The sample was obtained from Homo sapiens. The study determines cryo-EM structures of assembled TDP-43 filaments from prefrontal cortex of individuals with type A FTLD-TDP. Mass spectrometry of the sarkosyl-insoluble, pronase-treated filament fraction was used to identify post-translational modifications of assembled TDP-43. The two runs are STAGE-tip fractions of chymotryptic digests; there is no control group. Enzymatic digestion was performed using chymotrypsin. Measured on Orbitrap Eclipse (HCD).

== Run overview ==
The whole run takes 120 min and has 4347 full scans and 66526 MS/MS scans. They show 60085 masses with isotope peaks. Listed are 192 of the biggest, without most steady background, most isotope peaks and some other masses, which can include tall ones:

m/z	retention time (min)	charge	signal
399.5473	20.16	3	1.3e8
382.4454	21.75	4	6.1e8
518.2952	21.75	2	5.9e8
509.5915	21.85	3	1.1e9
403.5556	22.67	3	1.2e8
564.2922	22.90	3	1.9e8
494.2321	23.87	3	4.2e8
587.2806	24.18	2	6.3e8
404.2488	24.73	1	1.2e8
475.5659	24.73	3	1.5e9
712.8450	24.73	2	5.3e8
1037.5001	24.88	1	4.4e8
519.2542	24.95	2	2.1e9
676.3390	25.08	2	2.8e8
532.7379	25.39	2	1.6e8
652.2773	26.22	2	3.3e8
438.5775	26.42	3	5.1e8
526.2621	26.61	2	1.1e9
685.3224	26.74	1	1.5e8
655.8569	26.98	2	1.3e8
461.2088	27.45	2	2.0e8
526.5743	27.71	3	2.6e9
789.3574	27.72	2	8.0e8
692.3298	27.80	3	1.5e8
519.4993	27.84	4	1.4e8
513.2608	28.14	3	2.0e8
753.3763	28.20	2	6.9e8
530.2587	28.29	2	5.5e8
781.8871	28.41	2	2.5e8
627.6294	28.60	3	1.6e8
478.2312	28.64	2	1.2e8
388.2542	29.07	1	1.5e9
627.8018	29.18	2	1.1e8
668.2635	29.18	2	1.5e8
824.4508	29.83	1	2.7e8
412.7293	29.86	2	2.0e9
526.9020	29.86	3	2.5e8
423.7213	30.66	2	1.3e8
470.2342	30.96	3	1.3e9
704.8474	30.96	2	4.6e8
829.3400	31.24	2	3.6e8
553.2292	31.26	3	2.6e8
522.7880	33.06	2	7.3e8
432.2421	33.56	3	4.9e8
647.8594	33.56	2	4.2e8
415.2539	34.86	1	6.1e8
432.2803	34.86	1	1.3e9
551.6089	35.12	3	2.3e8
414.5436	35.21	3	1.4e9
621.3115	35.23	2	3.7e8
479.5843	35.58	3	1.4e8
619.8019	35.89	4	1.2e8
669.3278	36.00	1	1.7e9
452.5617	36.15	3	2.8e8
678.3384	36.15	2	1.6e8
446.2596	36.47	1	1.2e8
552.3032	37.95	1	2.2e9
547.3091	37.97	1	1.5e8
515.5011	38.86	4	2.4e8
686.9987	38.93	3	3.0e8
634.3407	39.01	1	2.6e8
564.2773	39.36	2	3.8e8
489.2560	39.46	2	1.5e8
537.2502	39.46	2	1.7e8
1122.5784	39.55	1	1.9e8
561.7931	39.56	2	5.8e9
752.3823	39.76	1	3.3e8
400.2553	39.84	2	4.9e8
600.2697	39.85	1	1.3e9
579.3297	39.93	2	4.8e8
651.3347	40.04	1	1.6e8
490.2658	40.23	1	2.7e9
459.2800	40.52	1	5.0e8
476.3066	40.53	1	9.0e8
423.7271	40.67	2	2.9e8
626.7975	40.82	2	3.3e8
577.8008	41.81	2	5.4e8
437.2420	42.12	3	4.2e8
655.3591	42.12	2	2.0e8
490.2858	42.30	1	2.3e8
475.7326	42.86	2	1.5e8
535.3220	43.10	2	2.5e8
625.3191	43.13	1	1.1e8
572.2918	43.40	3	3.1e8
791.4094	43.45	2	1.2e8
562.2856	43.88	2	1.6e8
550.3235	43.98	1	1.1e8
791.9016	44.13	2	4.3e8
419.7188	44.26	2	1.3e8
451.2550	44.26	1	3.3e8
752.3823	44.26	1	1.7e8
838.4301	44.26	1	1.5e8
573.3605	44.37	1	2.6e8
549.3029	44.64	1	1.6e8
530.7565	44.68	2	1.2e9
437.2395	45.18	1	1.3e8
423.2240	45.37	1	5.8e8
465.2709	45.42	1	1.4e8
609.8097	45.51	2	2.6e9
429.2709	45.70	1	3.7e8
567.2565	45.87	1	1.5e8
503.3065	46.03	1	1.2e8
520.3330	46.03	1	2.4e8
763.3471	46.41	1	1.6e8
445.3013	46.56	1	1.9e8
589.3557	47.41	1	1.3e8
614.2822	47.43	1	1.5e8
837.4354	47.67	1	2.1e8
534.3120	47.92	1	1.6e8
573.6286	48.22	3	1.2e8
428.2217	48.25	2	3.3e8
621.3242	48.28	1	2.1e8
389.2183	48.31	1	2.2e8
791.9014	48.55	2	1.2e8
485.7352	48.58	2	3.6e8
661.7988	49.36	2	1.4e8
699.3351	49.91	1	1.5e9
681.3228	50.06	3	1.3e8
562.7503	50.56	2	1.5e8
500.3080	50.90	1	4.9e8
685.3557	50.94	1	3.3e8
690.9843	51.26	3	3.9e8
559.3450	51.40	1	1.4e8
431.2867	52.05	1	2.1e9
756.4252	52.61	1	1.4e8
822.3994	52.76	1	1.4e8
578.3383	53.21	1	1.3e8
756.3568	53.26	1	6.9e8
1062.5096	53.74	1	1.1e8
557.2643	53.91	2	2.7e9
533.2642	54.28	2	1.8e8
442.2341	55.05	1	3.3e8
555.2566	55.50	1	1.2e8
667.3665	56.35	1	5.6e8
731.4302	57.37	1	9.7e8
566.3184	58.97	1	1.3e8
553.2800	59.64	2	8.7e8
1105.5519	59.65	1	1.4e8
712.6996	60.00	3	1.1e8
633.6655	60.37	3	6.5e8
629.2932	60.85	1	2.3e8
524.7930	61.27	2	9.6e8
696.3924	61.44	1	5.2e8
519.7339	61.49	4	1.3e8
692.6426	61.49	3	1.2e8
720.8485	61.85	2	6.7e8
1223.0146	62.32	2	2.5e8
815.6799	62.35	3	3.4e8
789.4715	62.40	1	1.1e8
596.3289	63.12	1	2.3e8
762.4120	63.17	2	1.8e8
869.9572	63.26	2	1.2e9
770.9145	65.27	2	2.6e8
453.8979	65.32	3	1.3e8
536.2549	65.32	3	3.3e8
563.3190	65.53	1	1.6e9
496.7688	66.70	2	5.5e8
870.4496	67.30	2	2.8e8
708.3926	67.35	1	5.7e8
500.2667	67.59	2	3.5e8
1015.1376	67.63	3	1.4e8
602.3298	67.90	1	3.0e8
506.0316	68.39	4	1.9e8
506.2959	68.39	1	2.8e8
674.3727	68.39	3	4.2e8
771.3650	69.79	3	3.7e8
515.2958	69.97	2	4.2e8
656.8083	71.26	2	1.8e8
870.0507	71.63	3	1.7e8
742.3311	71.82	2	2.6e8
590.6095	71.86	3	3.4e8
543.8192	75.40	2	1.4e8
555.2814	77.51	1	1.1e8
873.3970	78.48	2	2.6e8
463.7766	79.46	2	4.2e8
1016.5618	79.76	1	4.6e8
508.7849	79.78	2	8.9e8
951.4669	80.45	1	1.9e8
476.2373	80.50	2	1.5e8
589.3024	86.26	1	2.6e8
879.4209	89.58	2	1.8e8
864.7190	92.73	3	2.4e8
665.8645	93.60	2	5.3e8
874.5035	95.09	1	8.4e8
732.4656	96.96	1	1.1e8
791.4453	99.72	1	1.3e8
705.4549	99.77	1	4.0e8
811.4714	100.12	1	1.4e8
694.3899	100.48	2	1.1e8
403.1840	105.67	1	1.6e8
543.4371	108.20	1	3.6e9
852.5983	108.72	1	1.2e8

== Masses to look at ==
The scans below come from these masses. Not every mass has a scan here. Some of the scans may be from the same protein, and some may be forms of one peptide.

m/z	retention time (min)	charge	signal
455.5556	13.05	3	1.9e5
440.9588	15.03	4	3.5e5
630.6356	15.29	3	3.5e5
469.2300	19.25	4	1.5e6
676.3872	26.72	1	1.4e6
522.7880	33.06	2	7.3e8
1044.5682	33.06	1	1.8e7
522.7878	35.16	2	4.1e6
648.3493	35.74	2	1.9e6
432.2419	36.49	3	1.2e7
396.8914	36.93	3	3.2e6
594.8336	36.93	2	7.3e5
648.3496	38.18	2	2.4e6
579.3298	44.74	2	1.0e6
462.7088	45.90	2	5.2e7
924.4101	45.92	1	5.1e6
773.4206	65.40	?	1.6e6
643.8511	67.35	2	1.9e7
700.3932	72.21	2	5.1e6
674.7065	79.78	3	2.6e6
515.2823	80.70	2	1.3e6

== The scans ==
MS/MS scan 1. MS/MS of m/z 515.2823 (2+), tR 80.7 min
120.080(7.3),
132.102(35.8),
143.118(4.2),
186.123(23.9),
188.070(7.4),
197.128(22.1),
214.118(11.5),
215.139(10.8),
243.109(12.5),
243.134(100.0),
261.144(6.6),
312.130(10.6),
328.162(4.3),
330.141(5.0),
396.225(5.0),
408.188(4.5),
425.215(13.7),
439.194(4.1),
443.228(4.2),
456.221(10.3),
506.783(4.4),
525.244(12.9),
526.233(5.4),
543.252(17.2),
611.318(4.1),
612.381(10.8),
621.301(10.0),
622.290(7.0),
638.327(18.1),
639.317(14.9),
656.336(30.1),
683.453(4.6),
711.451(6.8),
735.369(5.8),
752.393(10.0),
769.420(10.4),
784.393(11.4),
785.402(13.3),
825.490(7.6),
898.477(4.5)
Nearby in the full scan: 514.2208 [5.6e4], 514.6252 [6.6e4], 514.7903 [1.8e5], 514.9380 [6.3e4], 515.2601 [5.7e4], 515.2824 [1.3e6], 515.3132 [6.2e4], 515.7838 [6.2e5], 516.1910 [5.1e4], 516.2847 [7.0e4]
Peptide call: NVNQSLLEL
P(correct): 99%
From: Ferritin heavy chain (FTH1, P02794) (or a close relative)
Fragment ions: 243.134 [y2-H2O]; 132.102 [y1]; 656.336 [b6]; 186.123 [a2]; 638.327 [b6-H2O]; 543.252 [b5]; 525.244 [b5-H2O]; 243.109 [int(NQ)]; 214.118 [b2]; 312.130 [int(NQS-H2O)]; 769.420 [b7]; 456.221 [b4]; 752.393 [b7-NH3]; 261.144 [y2]; 330.141 [int(NQS)]; 328.162 [b3]; 443.228 [int(NQSL)]; 439.194 [b4-NH3]

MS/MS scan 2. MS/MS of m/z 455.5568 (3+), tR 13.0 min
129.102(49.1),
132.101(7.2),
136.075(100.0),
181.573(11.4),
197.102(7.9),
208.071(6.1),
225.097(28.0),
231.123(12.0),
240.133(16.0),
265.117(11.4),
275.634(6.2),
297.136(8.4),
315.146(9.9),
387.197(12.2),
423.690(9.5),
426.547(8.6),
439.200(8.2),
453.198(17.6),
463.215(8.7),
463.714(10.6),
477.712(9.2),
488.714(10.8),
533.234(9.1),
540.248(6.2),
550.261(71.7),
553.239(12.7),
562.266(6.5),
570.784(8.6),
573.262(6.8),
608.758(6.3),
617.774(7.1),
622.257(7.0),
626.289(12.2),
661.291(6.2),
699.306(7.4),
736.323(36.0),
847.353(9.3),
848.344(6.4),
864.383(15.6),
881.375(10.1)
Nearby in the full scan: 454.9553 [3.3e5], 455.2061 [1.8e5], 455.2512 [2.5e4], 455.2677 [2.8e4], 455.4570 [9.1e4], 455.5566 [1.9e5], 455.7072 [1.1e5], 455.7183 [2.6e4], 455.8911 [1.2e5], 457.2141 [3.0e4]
Peptide call: SHEEREHAEKL
P(correct): 99%
From: Ferritin heavy chain (FTH1, P02794)
Fragment ions: 225.097 [b2]; 453.198 [b7(2+)]; 553.239 [b9(2+)]; 488.714 [b8(2+)]; 426.547 [y10(3+)]; 570.784 [y9(2+)]; 197.102 [a2]; 132.101 [y1]; 622.257 [b5-NH3]; 562.266 [y9-NH3(2+)]

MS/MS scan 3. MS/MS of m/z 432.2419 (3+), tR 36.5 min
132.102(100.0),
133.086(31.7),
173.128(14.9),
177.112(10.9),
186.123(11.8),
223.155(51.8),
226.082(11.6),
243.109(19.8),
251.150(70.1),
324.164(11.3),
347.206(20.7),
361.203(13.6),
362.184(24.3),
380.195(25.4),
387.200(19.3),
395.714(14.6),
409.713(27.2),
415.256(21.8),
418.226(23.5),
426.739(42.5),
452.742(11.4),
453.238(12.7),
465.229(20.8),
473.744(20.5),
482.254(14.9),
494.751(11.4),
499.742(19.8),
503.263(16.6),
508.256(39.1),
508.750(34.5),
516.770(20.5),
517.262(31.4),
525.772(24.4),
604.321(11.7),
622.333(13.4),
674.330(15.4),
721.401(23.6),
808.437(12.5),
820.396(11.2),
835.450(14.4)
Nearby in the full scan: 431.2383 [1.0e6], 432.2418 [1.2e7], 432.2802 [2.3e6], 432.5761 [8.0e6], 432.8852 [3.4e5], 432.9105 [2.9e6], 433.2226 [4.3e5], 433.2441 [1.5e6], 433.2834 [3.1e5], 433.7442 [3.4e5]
Peptide call: HLEKNVNQSLL
P(correct): 99%
From: Ferritin heavy chain (FTH1, P02794) (or a close relative)
Fragment ions: 132.102 [y1]; 251.150 [b2]; 223.155 [a2]; 517.262 [b9-NH3(2+)]; 409.713 [b7-NH3(2+)]; 380.195 [b3]; 525.772 [b9(2+)]; 362.184 [b3-H2O]; 721.401 [b6]; 418.226 [b7(2+)]; 516.770 [b9-H2O(2+)]; 473.744 [b8-NH3(2+)]; 243.109 [int(NQ)]; 482.254 [b8(2+)]; 835.450 [b7]; 361.203 [b6(2+)]; 622.333 [b5]; 604.321 [b5-H2O]

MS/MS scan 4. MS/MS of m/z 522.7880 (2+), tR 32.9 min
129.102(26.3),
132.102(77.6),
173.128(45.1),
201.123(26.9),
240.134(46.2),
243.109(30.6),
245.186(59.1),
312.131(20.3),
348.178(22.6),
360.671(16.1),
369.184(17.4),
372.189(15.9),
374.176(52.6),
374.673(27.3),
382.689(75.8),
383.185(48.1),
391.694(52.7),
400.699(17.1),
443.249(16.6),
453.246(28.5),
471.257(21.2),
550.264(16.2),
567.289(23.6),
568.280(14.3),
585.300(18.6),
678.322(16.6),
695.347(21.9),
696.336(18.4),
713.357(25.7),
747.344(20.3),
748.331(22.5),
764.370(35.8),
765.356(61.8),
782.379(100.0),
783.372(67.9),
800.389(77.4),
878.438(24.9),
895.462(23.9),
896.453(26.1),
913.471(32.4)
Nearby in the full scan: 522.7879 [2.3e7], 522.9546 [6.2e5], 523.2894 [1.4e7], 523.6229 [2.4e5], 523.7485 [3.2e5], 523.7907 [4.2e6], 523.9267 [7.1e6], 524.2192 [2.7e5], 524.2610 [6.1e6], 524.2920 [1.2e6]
Compared with scan 3, the neutral mass is about 250.14 Da lighter. Shared peaks include scan 3's y1. Shifted by that mass, divided by the ion's charge: scan 3's b5 to 372.189 (b3 here), b6 to 471.257 (b4 here), b7 to 585.300 (b5 here), b9(2+) to 400.699 (b7(2+) here).
Peptide call: EKNVNQSLL
P(correct): 99%
From: Ferritin heavy chain (FTH1, P02794) (or a close relative)
Fragment ions: 782.379 [b7-H2O]; 132.102 [y1]; 800.389 [b7]; 783.372 [b7-NH3]; 245.186 [y2]; 391.694 [b7-H2O(2+)]; 240.134 [b2-H2O]; 173.128 [int(SL-CO)]; 913.471 [b8]; 243.109 [int(NQ)]; 453.246 [b4-H2O]; 201.123 [int(SL)]; 896.453 [b8-NH3]; 713.357 [b6]; 895.462 [b8-H2O]; 567.289 [b5-H2O]; 348.178 [b6-H2O(2+)]; 695.347 [b6-H2O]; 471.257 [b4]; 585.300 [b5]; 696.336 [b6-NH3]; 400.699 [b7(2+)]; 443.249 [y4-NH3]; 372.189 [b3]; 568.280 [b5-NH3]

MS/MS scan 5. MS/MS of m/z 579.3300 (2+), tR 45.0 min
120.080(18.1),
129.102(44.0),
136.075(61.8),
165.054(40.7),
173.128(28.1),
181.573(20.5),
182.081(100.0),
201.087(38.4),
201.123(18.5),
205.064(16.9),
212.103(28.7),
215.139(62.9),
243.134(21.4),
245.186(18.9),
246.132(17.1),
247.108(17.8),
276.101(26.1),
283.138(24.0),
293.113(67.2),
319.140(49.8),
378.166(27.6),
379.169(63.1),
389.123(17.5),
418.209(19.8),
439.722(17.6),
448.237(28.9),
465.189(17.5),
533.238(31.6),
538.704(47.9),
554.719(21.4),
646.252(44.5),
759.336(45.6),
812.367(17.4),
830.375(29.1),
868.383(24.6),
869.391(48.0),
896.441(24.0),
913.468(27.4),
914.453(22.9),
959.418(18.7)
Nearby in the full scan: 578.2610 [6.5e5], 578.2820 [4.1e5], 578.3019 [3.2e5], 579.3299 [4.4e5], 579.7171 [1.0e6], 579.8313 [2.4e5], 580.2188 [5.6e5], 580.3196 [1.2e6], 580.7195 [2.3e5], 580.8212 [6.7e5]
Peptide call: LEKNVNQSLL
P(correct): 60%
From: Ferritin heavy chain (FTH1, P02794) (or a close relative), if the peptide is right
Fragment ions: 215.139 [a2]; 448.237 [b8-H2O(2+)]; 913.468 [b8]; 896.441 [b8-NH3]; 243.134 [b2]; 245.186 [y2]

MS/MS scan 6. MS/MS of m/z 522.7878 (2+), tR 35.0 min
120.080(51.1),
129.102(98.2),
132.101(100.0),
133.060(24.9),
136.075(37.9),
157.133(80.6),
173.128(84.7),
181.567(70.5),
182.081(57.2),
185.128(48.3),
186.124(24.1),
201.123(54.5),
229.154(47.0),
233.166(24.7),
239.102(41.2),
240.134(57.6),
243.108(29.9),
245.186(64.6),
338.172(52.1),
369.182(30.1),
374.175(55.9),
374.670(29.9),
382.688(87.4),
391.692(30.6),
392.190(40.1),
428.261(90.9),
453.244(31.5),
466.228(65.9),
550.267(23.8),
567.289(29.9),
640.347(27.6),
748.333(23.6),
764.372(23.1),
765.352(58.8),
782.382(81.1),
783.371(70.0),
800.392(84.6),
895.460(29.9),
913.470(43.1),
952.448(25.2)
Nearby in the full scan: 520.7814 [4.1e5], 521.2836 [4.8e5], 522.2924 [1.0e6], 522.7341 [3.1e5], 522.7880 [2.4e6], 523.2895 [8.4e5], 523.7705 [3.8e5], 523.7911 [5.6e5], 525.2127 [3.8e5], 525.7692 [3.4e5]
The same precursor as scan 4, but 2 min later. The peaks in common include that scan's b7, b8, y1 and y2.
Peptide call: EKNVNQSLL
P(correct): 90%
From: Ferritin heavy chain (FTH1, P02794) (or a close relative)
Fragment ions: 132.101 [y1]; 800.392 [b7]; 782.382 [b7-H2O]; 783.371 [b7-NH3]; 245.186 [y2]; 240.134 [b2-H2O]; 913.470 [b8]; 392.190 [b7-NH3(2+)]; 453.244 [b4-H2O]; 391.692 [b7-H2O(2+)]; 567.289 [b5-H2O]; 895.460 [b8-H2O]

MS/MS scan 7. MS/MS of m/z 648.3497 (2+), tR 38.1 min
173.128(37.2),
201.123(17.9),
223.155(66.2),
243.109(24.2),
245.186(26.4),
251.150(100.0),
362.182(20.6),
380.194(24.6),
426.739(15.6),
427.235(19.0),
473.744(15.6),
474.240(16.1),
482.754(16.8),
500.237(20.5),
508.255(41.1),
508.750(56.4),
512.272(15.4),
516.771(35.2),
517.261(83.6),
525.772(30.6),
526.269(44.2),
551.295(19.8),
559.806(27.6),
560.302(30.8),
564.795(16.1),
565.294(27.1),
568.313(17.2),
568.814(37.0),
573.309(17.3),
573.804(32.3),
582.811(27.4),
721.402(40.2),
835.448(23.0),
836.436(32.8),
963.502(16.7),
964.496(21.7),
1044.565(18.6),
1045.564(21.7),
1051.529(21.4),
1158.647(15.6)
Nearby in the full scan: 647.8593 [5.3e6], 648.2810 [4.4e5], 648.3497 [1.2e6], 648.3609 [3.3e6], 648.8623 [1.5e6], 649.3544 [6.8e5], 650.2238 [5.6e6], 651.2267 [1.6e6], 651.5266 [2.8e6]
Against scan 3, this peptide measures about 0.98 Da heavier. The peaks in common include scan 3's b2, b3 and b6. Moved by the same mass, divided by the ion's charge: scan 3's b7 to 836.436, b8(2+) to 482.754, b9(2+) to 526.269.
Peptide call: HLEKNVN(+0.98)QSLL
P(correct): 55%
Alternatives: HLEKNVNQ(+0.98)SLL (40%)
The peaks do not settle the modification site.
From: Ferritin heavy chain (FTH1, P02794) (or a close relative)
Fragment ions for the leading candidate: 251.150 [b2]; 517.261 [b9-H2O(2+)]; 223.155 [a2]; 526.269 [b9(2+)]; 721.402 [b6]; 836.436 [b7]; 573.804 [b10-H2O(2+)]; 582.811 [b10(2+)]; 245.186 [y2]; 380.194 [b3]; 964.496 [b8]; 1045.564 [y9]; 1051.529 [b9]; 362.182 [b3-H2O]; 482.754 [b8(2+)]; 474.240 [b8-NH3(2+)]; 473.744 [b8-H2O(2+)]; 1158.647 [y10]

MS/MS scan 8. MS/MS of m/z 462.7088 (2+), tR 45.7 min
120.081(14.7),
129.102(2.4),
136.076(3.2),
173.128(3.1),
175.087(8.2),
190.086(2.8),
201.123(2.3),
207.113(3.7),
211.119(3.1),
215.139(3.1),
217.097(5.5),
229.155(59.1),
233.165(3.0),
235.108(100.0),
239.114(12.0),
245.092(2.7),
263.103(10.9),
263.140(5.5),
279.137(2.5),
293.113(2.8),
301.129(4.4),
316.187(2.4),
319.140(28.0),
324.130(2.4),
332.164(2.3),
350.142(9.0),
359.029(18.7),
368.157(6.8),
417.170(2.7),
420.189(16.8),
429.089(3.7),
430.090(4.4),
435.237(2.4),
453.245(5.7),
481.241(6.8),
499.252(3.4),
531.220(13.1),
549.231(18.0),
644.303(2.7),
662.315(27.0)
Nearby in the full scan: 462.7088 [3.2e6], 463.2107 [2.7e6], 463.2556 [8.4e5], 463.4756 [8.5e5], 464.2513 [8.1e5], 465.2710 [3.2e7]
Peptide call: DFIETHY
P(correct): 99%
From: Ferritin heavy chain (FTH1, P02794)
Fragment ions: 235.108 [a2]; 319.140 [y2]; 662.315 [y5]; 549.231 [y4]; 420.189 [y3]; 120.081 [F immonium]; 531.220 [y4-H2O]; 239.114 [int(TH)]; 263.103 [b2]; 368.157 [int(ETH)]; 481.241 [int(IETH)]; 301.129 [y2-H2O]; 136.076 [Y immonium]; 211.119 [int(TH-CO)]; 245.092 [b2-H2O]; 644.303 [y5-H2O]

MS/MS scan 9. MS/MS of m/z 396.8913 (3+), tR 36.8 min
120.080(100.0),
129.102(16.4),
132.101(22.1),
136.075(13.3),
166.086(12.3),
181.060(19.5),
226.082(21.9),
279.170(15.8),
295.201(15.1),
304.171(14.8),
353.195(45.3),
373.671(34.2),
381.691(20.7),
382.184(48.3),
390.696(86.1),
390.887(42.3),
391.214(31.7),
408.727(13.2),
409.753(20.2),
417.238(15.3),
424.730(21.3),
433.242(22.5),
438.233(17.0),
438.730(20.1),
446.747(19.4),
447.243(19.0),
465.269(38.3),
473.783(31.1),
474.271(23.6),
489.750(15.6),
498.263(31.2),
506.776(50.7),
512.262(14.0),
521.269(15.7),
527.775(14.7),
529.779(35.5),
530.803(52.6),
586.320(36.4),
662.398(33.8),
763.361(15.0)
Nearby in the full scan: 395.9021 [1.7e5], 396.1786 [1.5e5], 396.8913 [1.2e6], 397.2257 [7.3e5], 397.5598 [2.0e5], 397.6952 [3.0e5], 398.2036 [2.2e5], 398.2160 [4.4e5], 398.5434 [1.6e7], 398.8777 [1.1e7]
Peptide call: QNQRGGRIFL
P(correct): 98%
From: Ferritin heavy chain (FTH1, P02794)
Fragment ions: 120.080 [F immonium]; 390.696 [b7-NH3(2+)]; 530.803 [y9(2+)]; 390.887 [p-H2O(3+)]; 465.269 [y8-NH3(2+)]; 662.398 [y6]; 391.214 [p-NH3(3+)]; 473.783 [y8(2+)]; 132.101 [y1]; 226.082 [b2-NH3]; 409.753 [y7(2+)]; 446.747 [b8-H2O(2+)]; 279.170 [y2]

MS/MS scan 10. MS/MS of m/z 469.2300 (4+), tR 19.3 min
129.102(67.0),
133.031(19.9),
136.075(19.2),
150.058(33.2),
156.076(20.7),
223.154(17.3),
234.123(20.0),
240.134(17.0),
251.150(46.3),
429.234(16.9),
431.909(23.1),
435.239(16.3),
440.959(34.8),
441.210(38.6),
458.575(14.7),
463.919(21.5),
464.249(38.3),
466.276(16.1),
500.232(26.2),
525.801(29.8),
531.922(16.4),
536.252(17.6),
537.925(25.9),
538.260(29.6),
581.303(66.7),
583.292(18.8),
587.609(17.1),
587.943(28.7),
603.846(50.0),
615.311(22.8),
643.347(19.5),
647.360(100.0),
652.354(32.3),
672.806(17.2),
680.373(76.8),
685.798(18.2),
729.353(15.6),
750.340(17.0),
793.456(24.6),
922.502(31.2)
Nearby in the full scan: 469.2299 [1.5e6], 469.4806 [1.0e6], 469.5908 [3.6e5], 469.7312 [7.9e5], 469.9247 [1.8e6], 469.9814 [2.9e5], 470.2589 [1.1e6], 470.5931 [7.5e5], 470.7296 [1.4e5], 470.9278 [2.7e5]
Peptide call: LHQSHEEREHAEKLM
P(correct): 85%
From: Ferritin heavy chain (FTH1, P02794)
Fragment ions: 251.150 [b2]; 441.210 [y14(4+) iso1]; 440.959 [y14(4+)]; 150.058 [y1]; 538.260 [b13(3+) iso1]; 587.943 [y14(3+) iso1]; 500.232 [b8-H2O(2+)]; 537.925 [b13(3+)]; 223.154 [a2]; 587.609 [y14(3+)]

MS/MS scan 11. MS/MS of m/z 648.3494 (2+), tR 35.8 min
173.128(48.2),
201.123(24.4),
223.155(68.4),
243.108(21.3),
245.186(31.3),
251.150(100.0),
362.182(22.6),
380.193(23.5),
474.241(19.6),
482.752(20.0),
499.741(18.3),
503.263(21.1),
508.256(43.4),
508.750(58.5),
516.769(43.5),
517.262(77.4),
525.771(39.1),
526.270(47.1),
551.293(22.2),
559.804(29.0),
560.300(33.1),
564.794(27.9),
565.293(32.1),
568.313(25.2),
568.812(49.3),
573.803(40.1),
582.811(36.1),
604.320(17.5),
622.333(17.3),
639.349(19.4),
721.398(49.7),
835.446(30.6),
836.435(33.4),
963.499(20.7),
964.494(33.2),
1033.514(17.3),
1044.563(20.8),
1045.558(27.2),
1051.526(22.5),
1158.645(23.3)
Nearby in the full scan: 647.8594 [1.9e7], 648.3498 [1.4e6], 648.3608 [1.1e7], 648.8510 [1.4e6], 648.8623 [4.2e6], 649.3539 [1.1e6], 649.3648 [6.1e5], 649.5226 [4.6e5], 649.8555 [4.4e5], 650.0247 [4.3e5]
Against scan 3, this peptide measures about 0.98 Da heavier. The peaks in common include scan 3's b2, b3, b5, b6 and b7. Moved by the same mass, divided by the ion's charge: that scan's b8(2+) to 482.752, b9(2+) to 526.270.
Peptide call: HLEKNVNQ(+0.98)SLL
P(correct): 65%
Alternatives: HLEKNVN(+0.98)QSLL (35%)
The peaks do not settle the modification site.
From: Ferritin heavy chain (FTH1, P02794) (or a close relative)
Fragment ions for the leading candidate: 251.150 [b2]; 517.262 [b9-H2O(2+)]; 223.155 [a2]; 721.398 [b6]; 173.128 [int(SL-CO)]; 526.270 [b9(2+)]; 573.803 [b10-H2O(2+)]; 582.811 [b10(2+)]; 964.494 [b8]; 245.186 [y2]; 835.446 [b7]; 1045.558 [y9]; 201.123 [int(SL)]; 380.193 [b3]; 1158.645 [y10]; 362.182 [b3-H2O]; 1051.526 [b9]; 482.752 [b8(2+)]; 474.241 [b8-NH3(2+)]; 639.349 [p-H2O(2+)]; 604.320 [b5-H2O]; 1033.514 [b9-H2O]; 622.333 [b5]

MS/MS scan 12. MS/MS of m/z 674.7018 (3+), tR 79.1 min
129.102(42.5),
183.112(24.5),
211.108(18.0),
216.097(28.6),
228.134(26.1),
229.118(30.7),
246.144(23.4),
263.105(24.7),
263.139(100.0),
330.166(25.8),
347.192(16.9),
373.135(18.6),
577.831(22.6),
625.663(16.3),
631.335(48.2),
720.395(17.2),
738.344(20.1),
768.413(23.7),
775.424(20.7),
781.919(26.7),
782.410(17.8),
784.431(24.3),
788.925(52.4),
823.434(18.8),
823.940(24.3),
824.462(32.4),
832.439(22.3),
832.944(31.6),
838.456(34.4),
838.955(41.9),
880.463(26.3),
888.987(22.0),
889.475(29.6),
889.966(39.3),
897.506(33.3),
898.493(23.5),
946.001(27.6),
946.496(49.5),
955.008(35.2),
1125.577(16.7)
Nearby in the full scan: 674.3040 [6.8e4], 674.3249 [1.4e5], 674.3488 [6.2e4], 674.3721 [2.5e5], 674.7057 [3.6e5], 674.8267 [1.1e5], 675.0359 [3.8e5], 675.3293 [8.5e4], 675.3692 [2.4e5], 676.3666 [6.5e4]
Peptide call: LNEQ(+0.98)VKAIKELGDHVTNL
P(correct): 75%
Alternatives: LN(+0.98)EQVKAIKELGDHVTNL (15%)
The peaks do not settle the modification site.
From: Ferritin heavy chain (FTH1, P02794)
Fragment ions for the leading candidate: 788.925 [b14(2+)]; 946.496 [y17-NH3(2+)]; 838.955 [b15(2+) iso1]; 955.008 [y17(2+)]; 838.456 [b15(2+)]; 897.506 [b8]; 824.462 [y15-H2O(2+)]; 229.118 [y2-NH3]; 889.475 [y16-NH3(2+)]; 216.097 [int(TN)]; 946.001 [b17(2+)]; 880.463 [b8-NH3]; 228.134 [b2]; 330.166 [y3-NH3]; 784.431 [b7]; 246.144 [y2]; 577.831 [b10(2+)]; 888.987 [b16(2+)]; 738.344 [y7-NH3]; 373.135 [int(NEQ(+0.98))]; 211.108 [b2-NH3]; 720.395 [b13(2+)]; 347.192 [y3]; 1125.577 [y10]

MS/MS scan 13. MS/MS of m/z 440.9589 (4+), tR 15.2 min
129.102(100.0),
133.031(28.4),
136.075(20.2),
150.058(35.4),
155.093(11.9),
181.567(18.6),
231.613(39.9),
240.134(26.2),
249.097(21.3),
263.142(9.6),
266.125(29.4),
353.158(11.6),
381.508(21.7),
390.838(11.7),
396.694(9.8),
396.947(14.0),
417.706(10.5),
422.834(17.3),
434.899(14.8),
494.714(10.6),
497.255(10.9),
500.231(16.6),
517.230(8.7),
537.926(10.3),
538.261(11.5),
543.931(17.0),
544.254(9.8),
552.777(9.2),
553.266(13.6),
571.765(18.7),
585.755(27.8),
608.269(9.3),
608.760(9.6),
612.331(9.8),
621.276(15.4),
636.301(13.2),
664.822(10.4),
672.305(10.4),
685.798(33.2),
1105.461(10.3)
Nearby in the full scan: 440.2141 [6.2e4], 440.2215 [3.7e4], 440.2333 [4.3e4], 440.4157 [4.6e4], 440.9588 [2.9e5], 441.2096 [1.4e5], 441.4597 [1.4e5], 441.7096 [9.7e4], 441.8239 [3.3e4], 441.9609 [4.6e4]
Peptide call: HQSHEEREHAEKLM
P(correct): 99%
From: Ferritin heavy chain (FTH1, P02794)
Fragment ions: 150.058 [y1]; 685.798 [b11(2+)]; 266.125 [b2]; 585.755 [b9(2+)]; 249.097 [b2-NH3]; 500.231 [b12(3+)]; 621.276 [b10(2+)]; 636.301 [y10(2+)]; 390.838 [b9(3+)]; 353.158 [b3]; 538.261 [b13(3+) iso1]; 537.926 [b13(3+)]; 263.142 [y2]; 517.230 [b8(2+)]

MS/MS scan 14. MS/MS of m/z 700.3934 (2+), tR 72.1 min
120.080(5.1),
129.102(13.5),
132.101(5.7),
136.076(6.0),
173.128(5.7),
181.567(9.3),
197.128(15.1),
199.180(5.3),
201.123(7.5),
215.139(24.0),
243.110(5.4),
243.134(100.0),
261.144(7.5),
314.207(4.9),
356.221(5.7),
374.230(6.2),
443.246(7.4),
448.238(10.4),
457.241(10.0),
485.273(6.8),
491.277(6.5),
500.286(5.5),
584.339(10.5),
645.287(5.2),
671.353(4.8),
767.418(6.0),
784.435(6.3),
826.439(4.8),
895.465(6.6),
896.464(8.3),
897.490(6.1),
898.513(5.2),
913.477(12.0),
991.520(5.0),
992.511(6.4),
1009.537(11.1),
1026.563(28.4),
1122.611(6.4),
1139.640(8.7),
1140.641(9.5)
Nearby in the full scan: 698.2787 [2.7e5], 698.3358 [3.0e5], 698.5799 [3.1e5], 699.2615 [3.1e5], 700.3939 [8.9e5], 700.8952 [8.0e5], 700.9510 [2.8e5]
Compared with scan 1, this peptide measures about 370.22 Da heavier. Recurring here: that scan's y1 and y2. Shifted by that mass: that scan's b2 to 584.339 (b5 here), b4 to 826.439 (b7 here), b5 to 913.477 (b8 here), b6 to 1026.563 (b9 here), b7 to 1139.640 (b10 here).
Peptide call: LEKNVNQSLLEL
P(correct): 99%
From: Ferritin heavy chain (FTH1, P02794) (or a close relative)
Fragment ions: 243.134 [b2]; 1026.563 [b9]; 215.139 [a2]; 913.477 [b8]; 1009.537 [b9-NH3]; 584.339 [b5]; 448.238 [b8-H2O(2+)]; 457.241 [b8(2+)]; 1140.641 [y10-NH3]; 1139.640 [b10]; 261.144 [y2]; 201.123 [int(SL)]; 485.273 [b4]; 895.465 [b8-H2O]; 1122.611 [b10-NH3]; 374.230 [y3]; 897.490 [y8-H2O]; 132.101 [y1]; 173.128 [int(SL-CO)]; 356.221 [y3-H2O]; 243.110 [int(NQ)]; 314.207 [int(SLL)]; 826.439 [b7]

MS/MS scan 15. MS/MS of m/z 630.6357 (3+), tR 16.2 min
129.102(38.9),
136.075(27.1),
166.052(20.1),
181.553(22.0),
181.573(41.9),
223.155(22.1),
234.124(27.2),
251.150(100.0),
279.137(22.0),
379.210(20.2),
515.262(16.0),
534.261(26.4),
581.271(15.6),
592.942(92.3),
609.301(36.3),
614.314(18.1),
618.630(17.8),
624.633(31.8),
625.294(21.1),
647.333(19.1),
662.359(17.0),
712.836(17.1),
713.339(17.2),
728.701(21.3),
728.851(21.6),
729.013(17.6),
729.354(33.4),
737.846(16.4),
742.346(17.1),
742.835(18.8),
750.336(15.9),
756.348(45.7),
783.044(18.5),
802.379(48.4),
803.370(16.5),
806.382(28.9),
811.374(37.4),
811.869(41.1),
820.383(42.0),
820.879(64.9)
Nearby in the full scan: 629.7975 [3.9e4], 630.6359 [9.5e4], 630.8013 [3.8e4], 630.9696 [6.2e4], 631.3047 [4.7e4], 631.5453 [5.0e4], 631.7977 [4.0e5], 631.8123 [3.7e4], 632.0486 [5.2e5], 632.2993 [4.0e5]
Relative to scan 10, this peptide measures about 15.99 Da heavier. Shared peaks include scan 10's b2. Shifted by that mass, divided by the ion's charge: scan 10's y1 to 166.052, y14(3+) to 592.942.
Peptide call: LHQSHEEREHAEKLM(+15.99)
P(correct): 99%
From: Ferritin heavy chain (FTH1, P02794)
Fragment ions: 251.150 [b2]; 592.942 [y14(3+)]; 820.879 [y13(2+) iso1]; 756.348 [y12(2+)]; 820.383 [y13(2+)]; 811.869 [y13-NH3(2+)]; 811.374 [y13-H2O(2+)]; 609.301 [p-CH4SO(3+)]; 624.633 [p-H2O(3+)]; 806.382 [b13(2+)]; 223.155 [a2]; 279.137 [y2]; 379.210 [b3]; 166.052 [y1]; 713.339 [y11(2+) iso1]; 742.346 [b12(2+)]; 712.836 [y11(2+)]; 515.262 [y8(2+)]

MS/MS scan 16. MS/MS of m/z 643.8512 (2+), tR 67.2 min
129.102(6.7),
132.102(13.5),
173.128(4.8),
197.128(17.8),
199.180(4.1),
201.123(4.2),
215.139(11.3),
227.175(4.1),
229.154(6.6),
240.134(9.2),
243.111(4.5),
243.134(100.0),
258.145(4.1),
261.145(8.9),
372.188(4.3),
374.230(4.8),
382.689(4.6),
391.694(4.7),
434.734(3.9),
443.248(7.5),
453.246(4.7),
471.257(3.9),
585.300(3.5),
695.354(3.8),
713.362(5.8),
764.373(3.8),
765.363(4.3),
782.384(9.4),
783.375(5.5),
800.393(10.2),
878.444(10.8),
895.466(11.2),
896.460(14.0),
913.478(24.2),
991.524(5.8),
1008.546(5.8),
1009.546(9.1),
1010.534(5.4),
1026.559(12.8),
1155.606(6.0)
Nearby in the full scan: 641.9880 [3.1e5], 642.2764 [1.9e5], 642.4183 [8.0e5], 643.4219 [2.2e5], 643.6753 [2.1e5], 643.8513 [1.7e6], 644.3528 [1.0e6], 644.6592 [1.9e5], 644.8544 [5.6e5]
Compared with scan 14, this peptide measures about 113.08 Da lighter. Recurring here: scan 14's y1, y2 and y3. Shifted by that mass: that scan's b4 to 372.188 (b3 here), b5 to 471.257 (b4 here), b7 to 713.362 (b6 here), b8 to 800.393 (b7 here), b9 to 913.478 (b8 here).
Peptide call: EKNVNQSLLEL
P(correct): 99%
From: Ferritin heavy chain (FTH1, P02794) (or a close relative)
Fragment ions: 243.134 [y2-H2O]; 913.478 [b8]; 132.102 [y1]; 1026.559 [b9]; 895.466 [b8-H2O]; 800.393 [b7]; 782.384 [b7-H2O]; 240.134 [b2-H2O]; 261.145 [y2]; 443.248 [int(SLLE)]; 1155.606 [b10]; 1008.546 [b9-H2O]; 713.362 [b6]; 374.230 [y3]; 173.128 [int(SL-CO)]; 453.246 [b4-H2O]; 391.694 [b7-H2O(2+)]; 243.111 [int(NQ)]; 372.188 [b3]; 201.123 [int(SL)]; 227.175 [int(LL)]; 199.180 [int(LL-CO)]; 258.145 [b2]; 471.257 [b4]; 695.354 [b6-H2O]; 585.300 [b5]

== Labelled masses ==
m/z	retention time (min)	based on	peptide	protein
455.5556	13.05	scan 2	SHEEREHAEKL	FTH1
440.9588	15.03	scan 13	HQSHEEREHAEKLM	FTH1
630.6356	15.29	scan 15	LHQSHEEREHAEKLM(+15.99)	FTH1
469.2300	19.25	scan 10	LHQSHEEREHAEKLM	FTH1
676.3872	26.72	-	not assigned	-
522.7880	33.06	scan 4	EKNVNQSLL	FTH1 (or a close relative)
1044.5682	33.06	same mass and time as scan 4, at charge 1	EKNVNQSLL	FTH1 (or a close relative)
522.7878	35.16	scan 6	EKNVNQSLL	FTH1 (or a close relative)
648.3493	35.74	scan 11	HLEKNVNQ(+0.98)SLL (site uncertain)	FTH1 (or a close relative)
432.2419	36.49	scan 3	HLEKNVNQSLL	FTH1 (or a close relative)
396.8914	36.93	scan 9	QNQRGGRIFL	FTH1
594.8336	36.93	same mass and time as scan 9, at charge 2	QNQRGGRIFL	FTH1
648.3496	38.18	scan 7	HLEKNVN(+0.98)QSLL (site uncertain)	FTH1 (or a close relative)
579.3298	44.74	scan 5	LEKNVNQSLL (uncertain)	FTH1 (or a close relative), if the peptide is right
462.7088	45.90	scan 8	DFIETHY	FTH1
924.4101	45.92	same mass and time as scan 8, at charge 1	DFIETHY	FTH1
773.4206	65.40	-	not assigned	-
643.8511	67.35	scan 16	EKNVNQSLLEL	FTH1 (or a close relative)
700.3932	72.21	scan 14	LEKNVNQSLLEL	FTH1 (or a close relative)
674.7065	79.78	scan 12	LNEQ(+0.98)VKAIKELGDHVTNL (site uncertain)	FTH1
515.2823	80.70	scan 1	NVNQSLLEL	FTH1 (or a close relative)

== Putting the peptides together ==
- Scans 1, 2, 3, 4, 6, 7, 8, 9, 10, 11, 12, 13, 14, 15 and 16: 11 peptides of Ferritin heavy chain (FTH1, P02794). These scans cover residues 57-71, 74-83, 106-118 and 132-156 of its 183 residues. 5 of the peptides could also come from a close relative. Scan 5 may belong here too.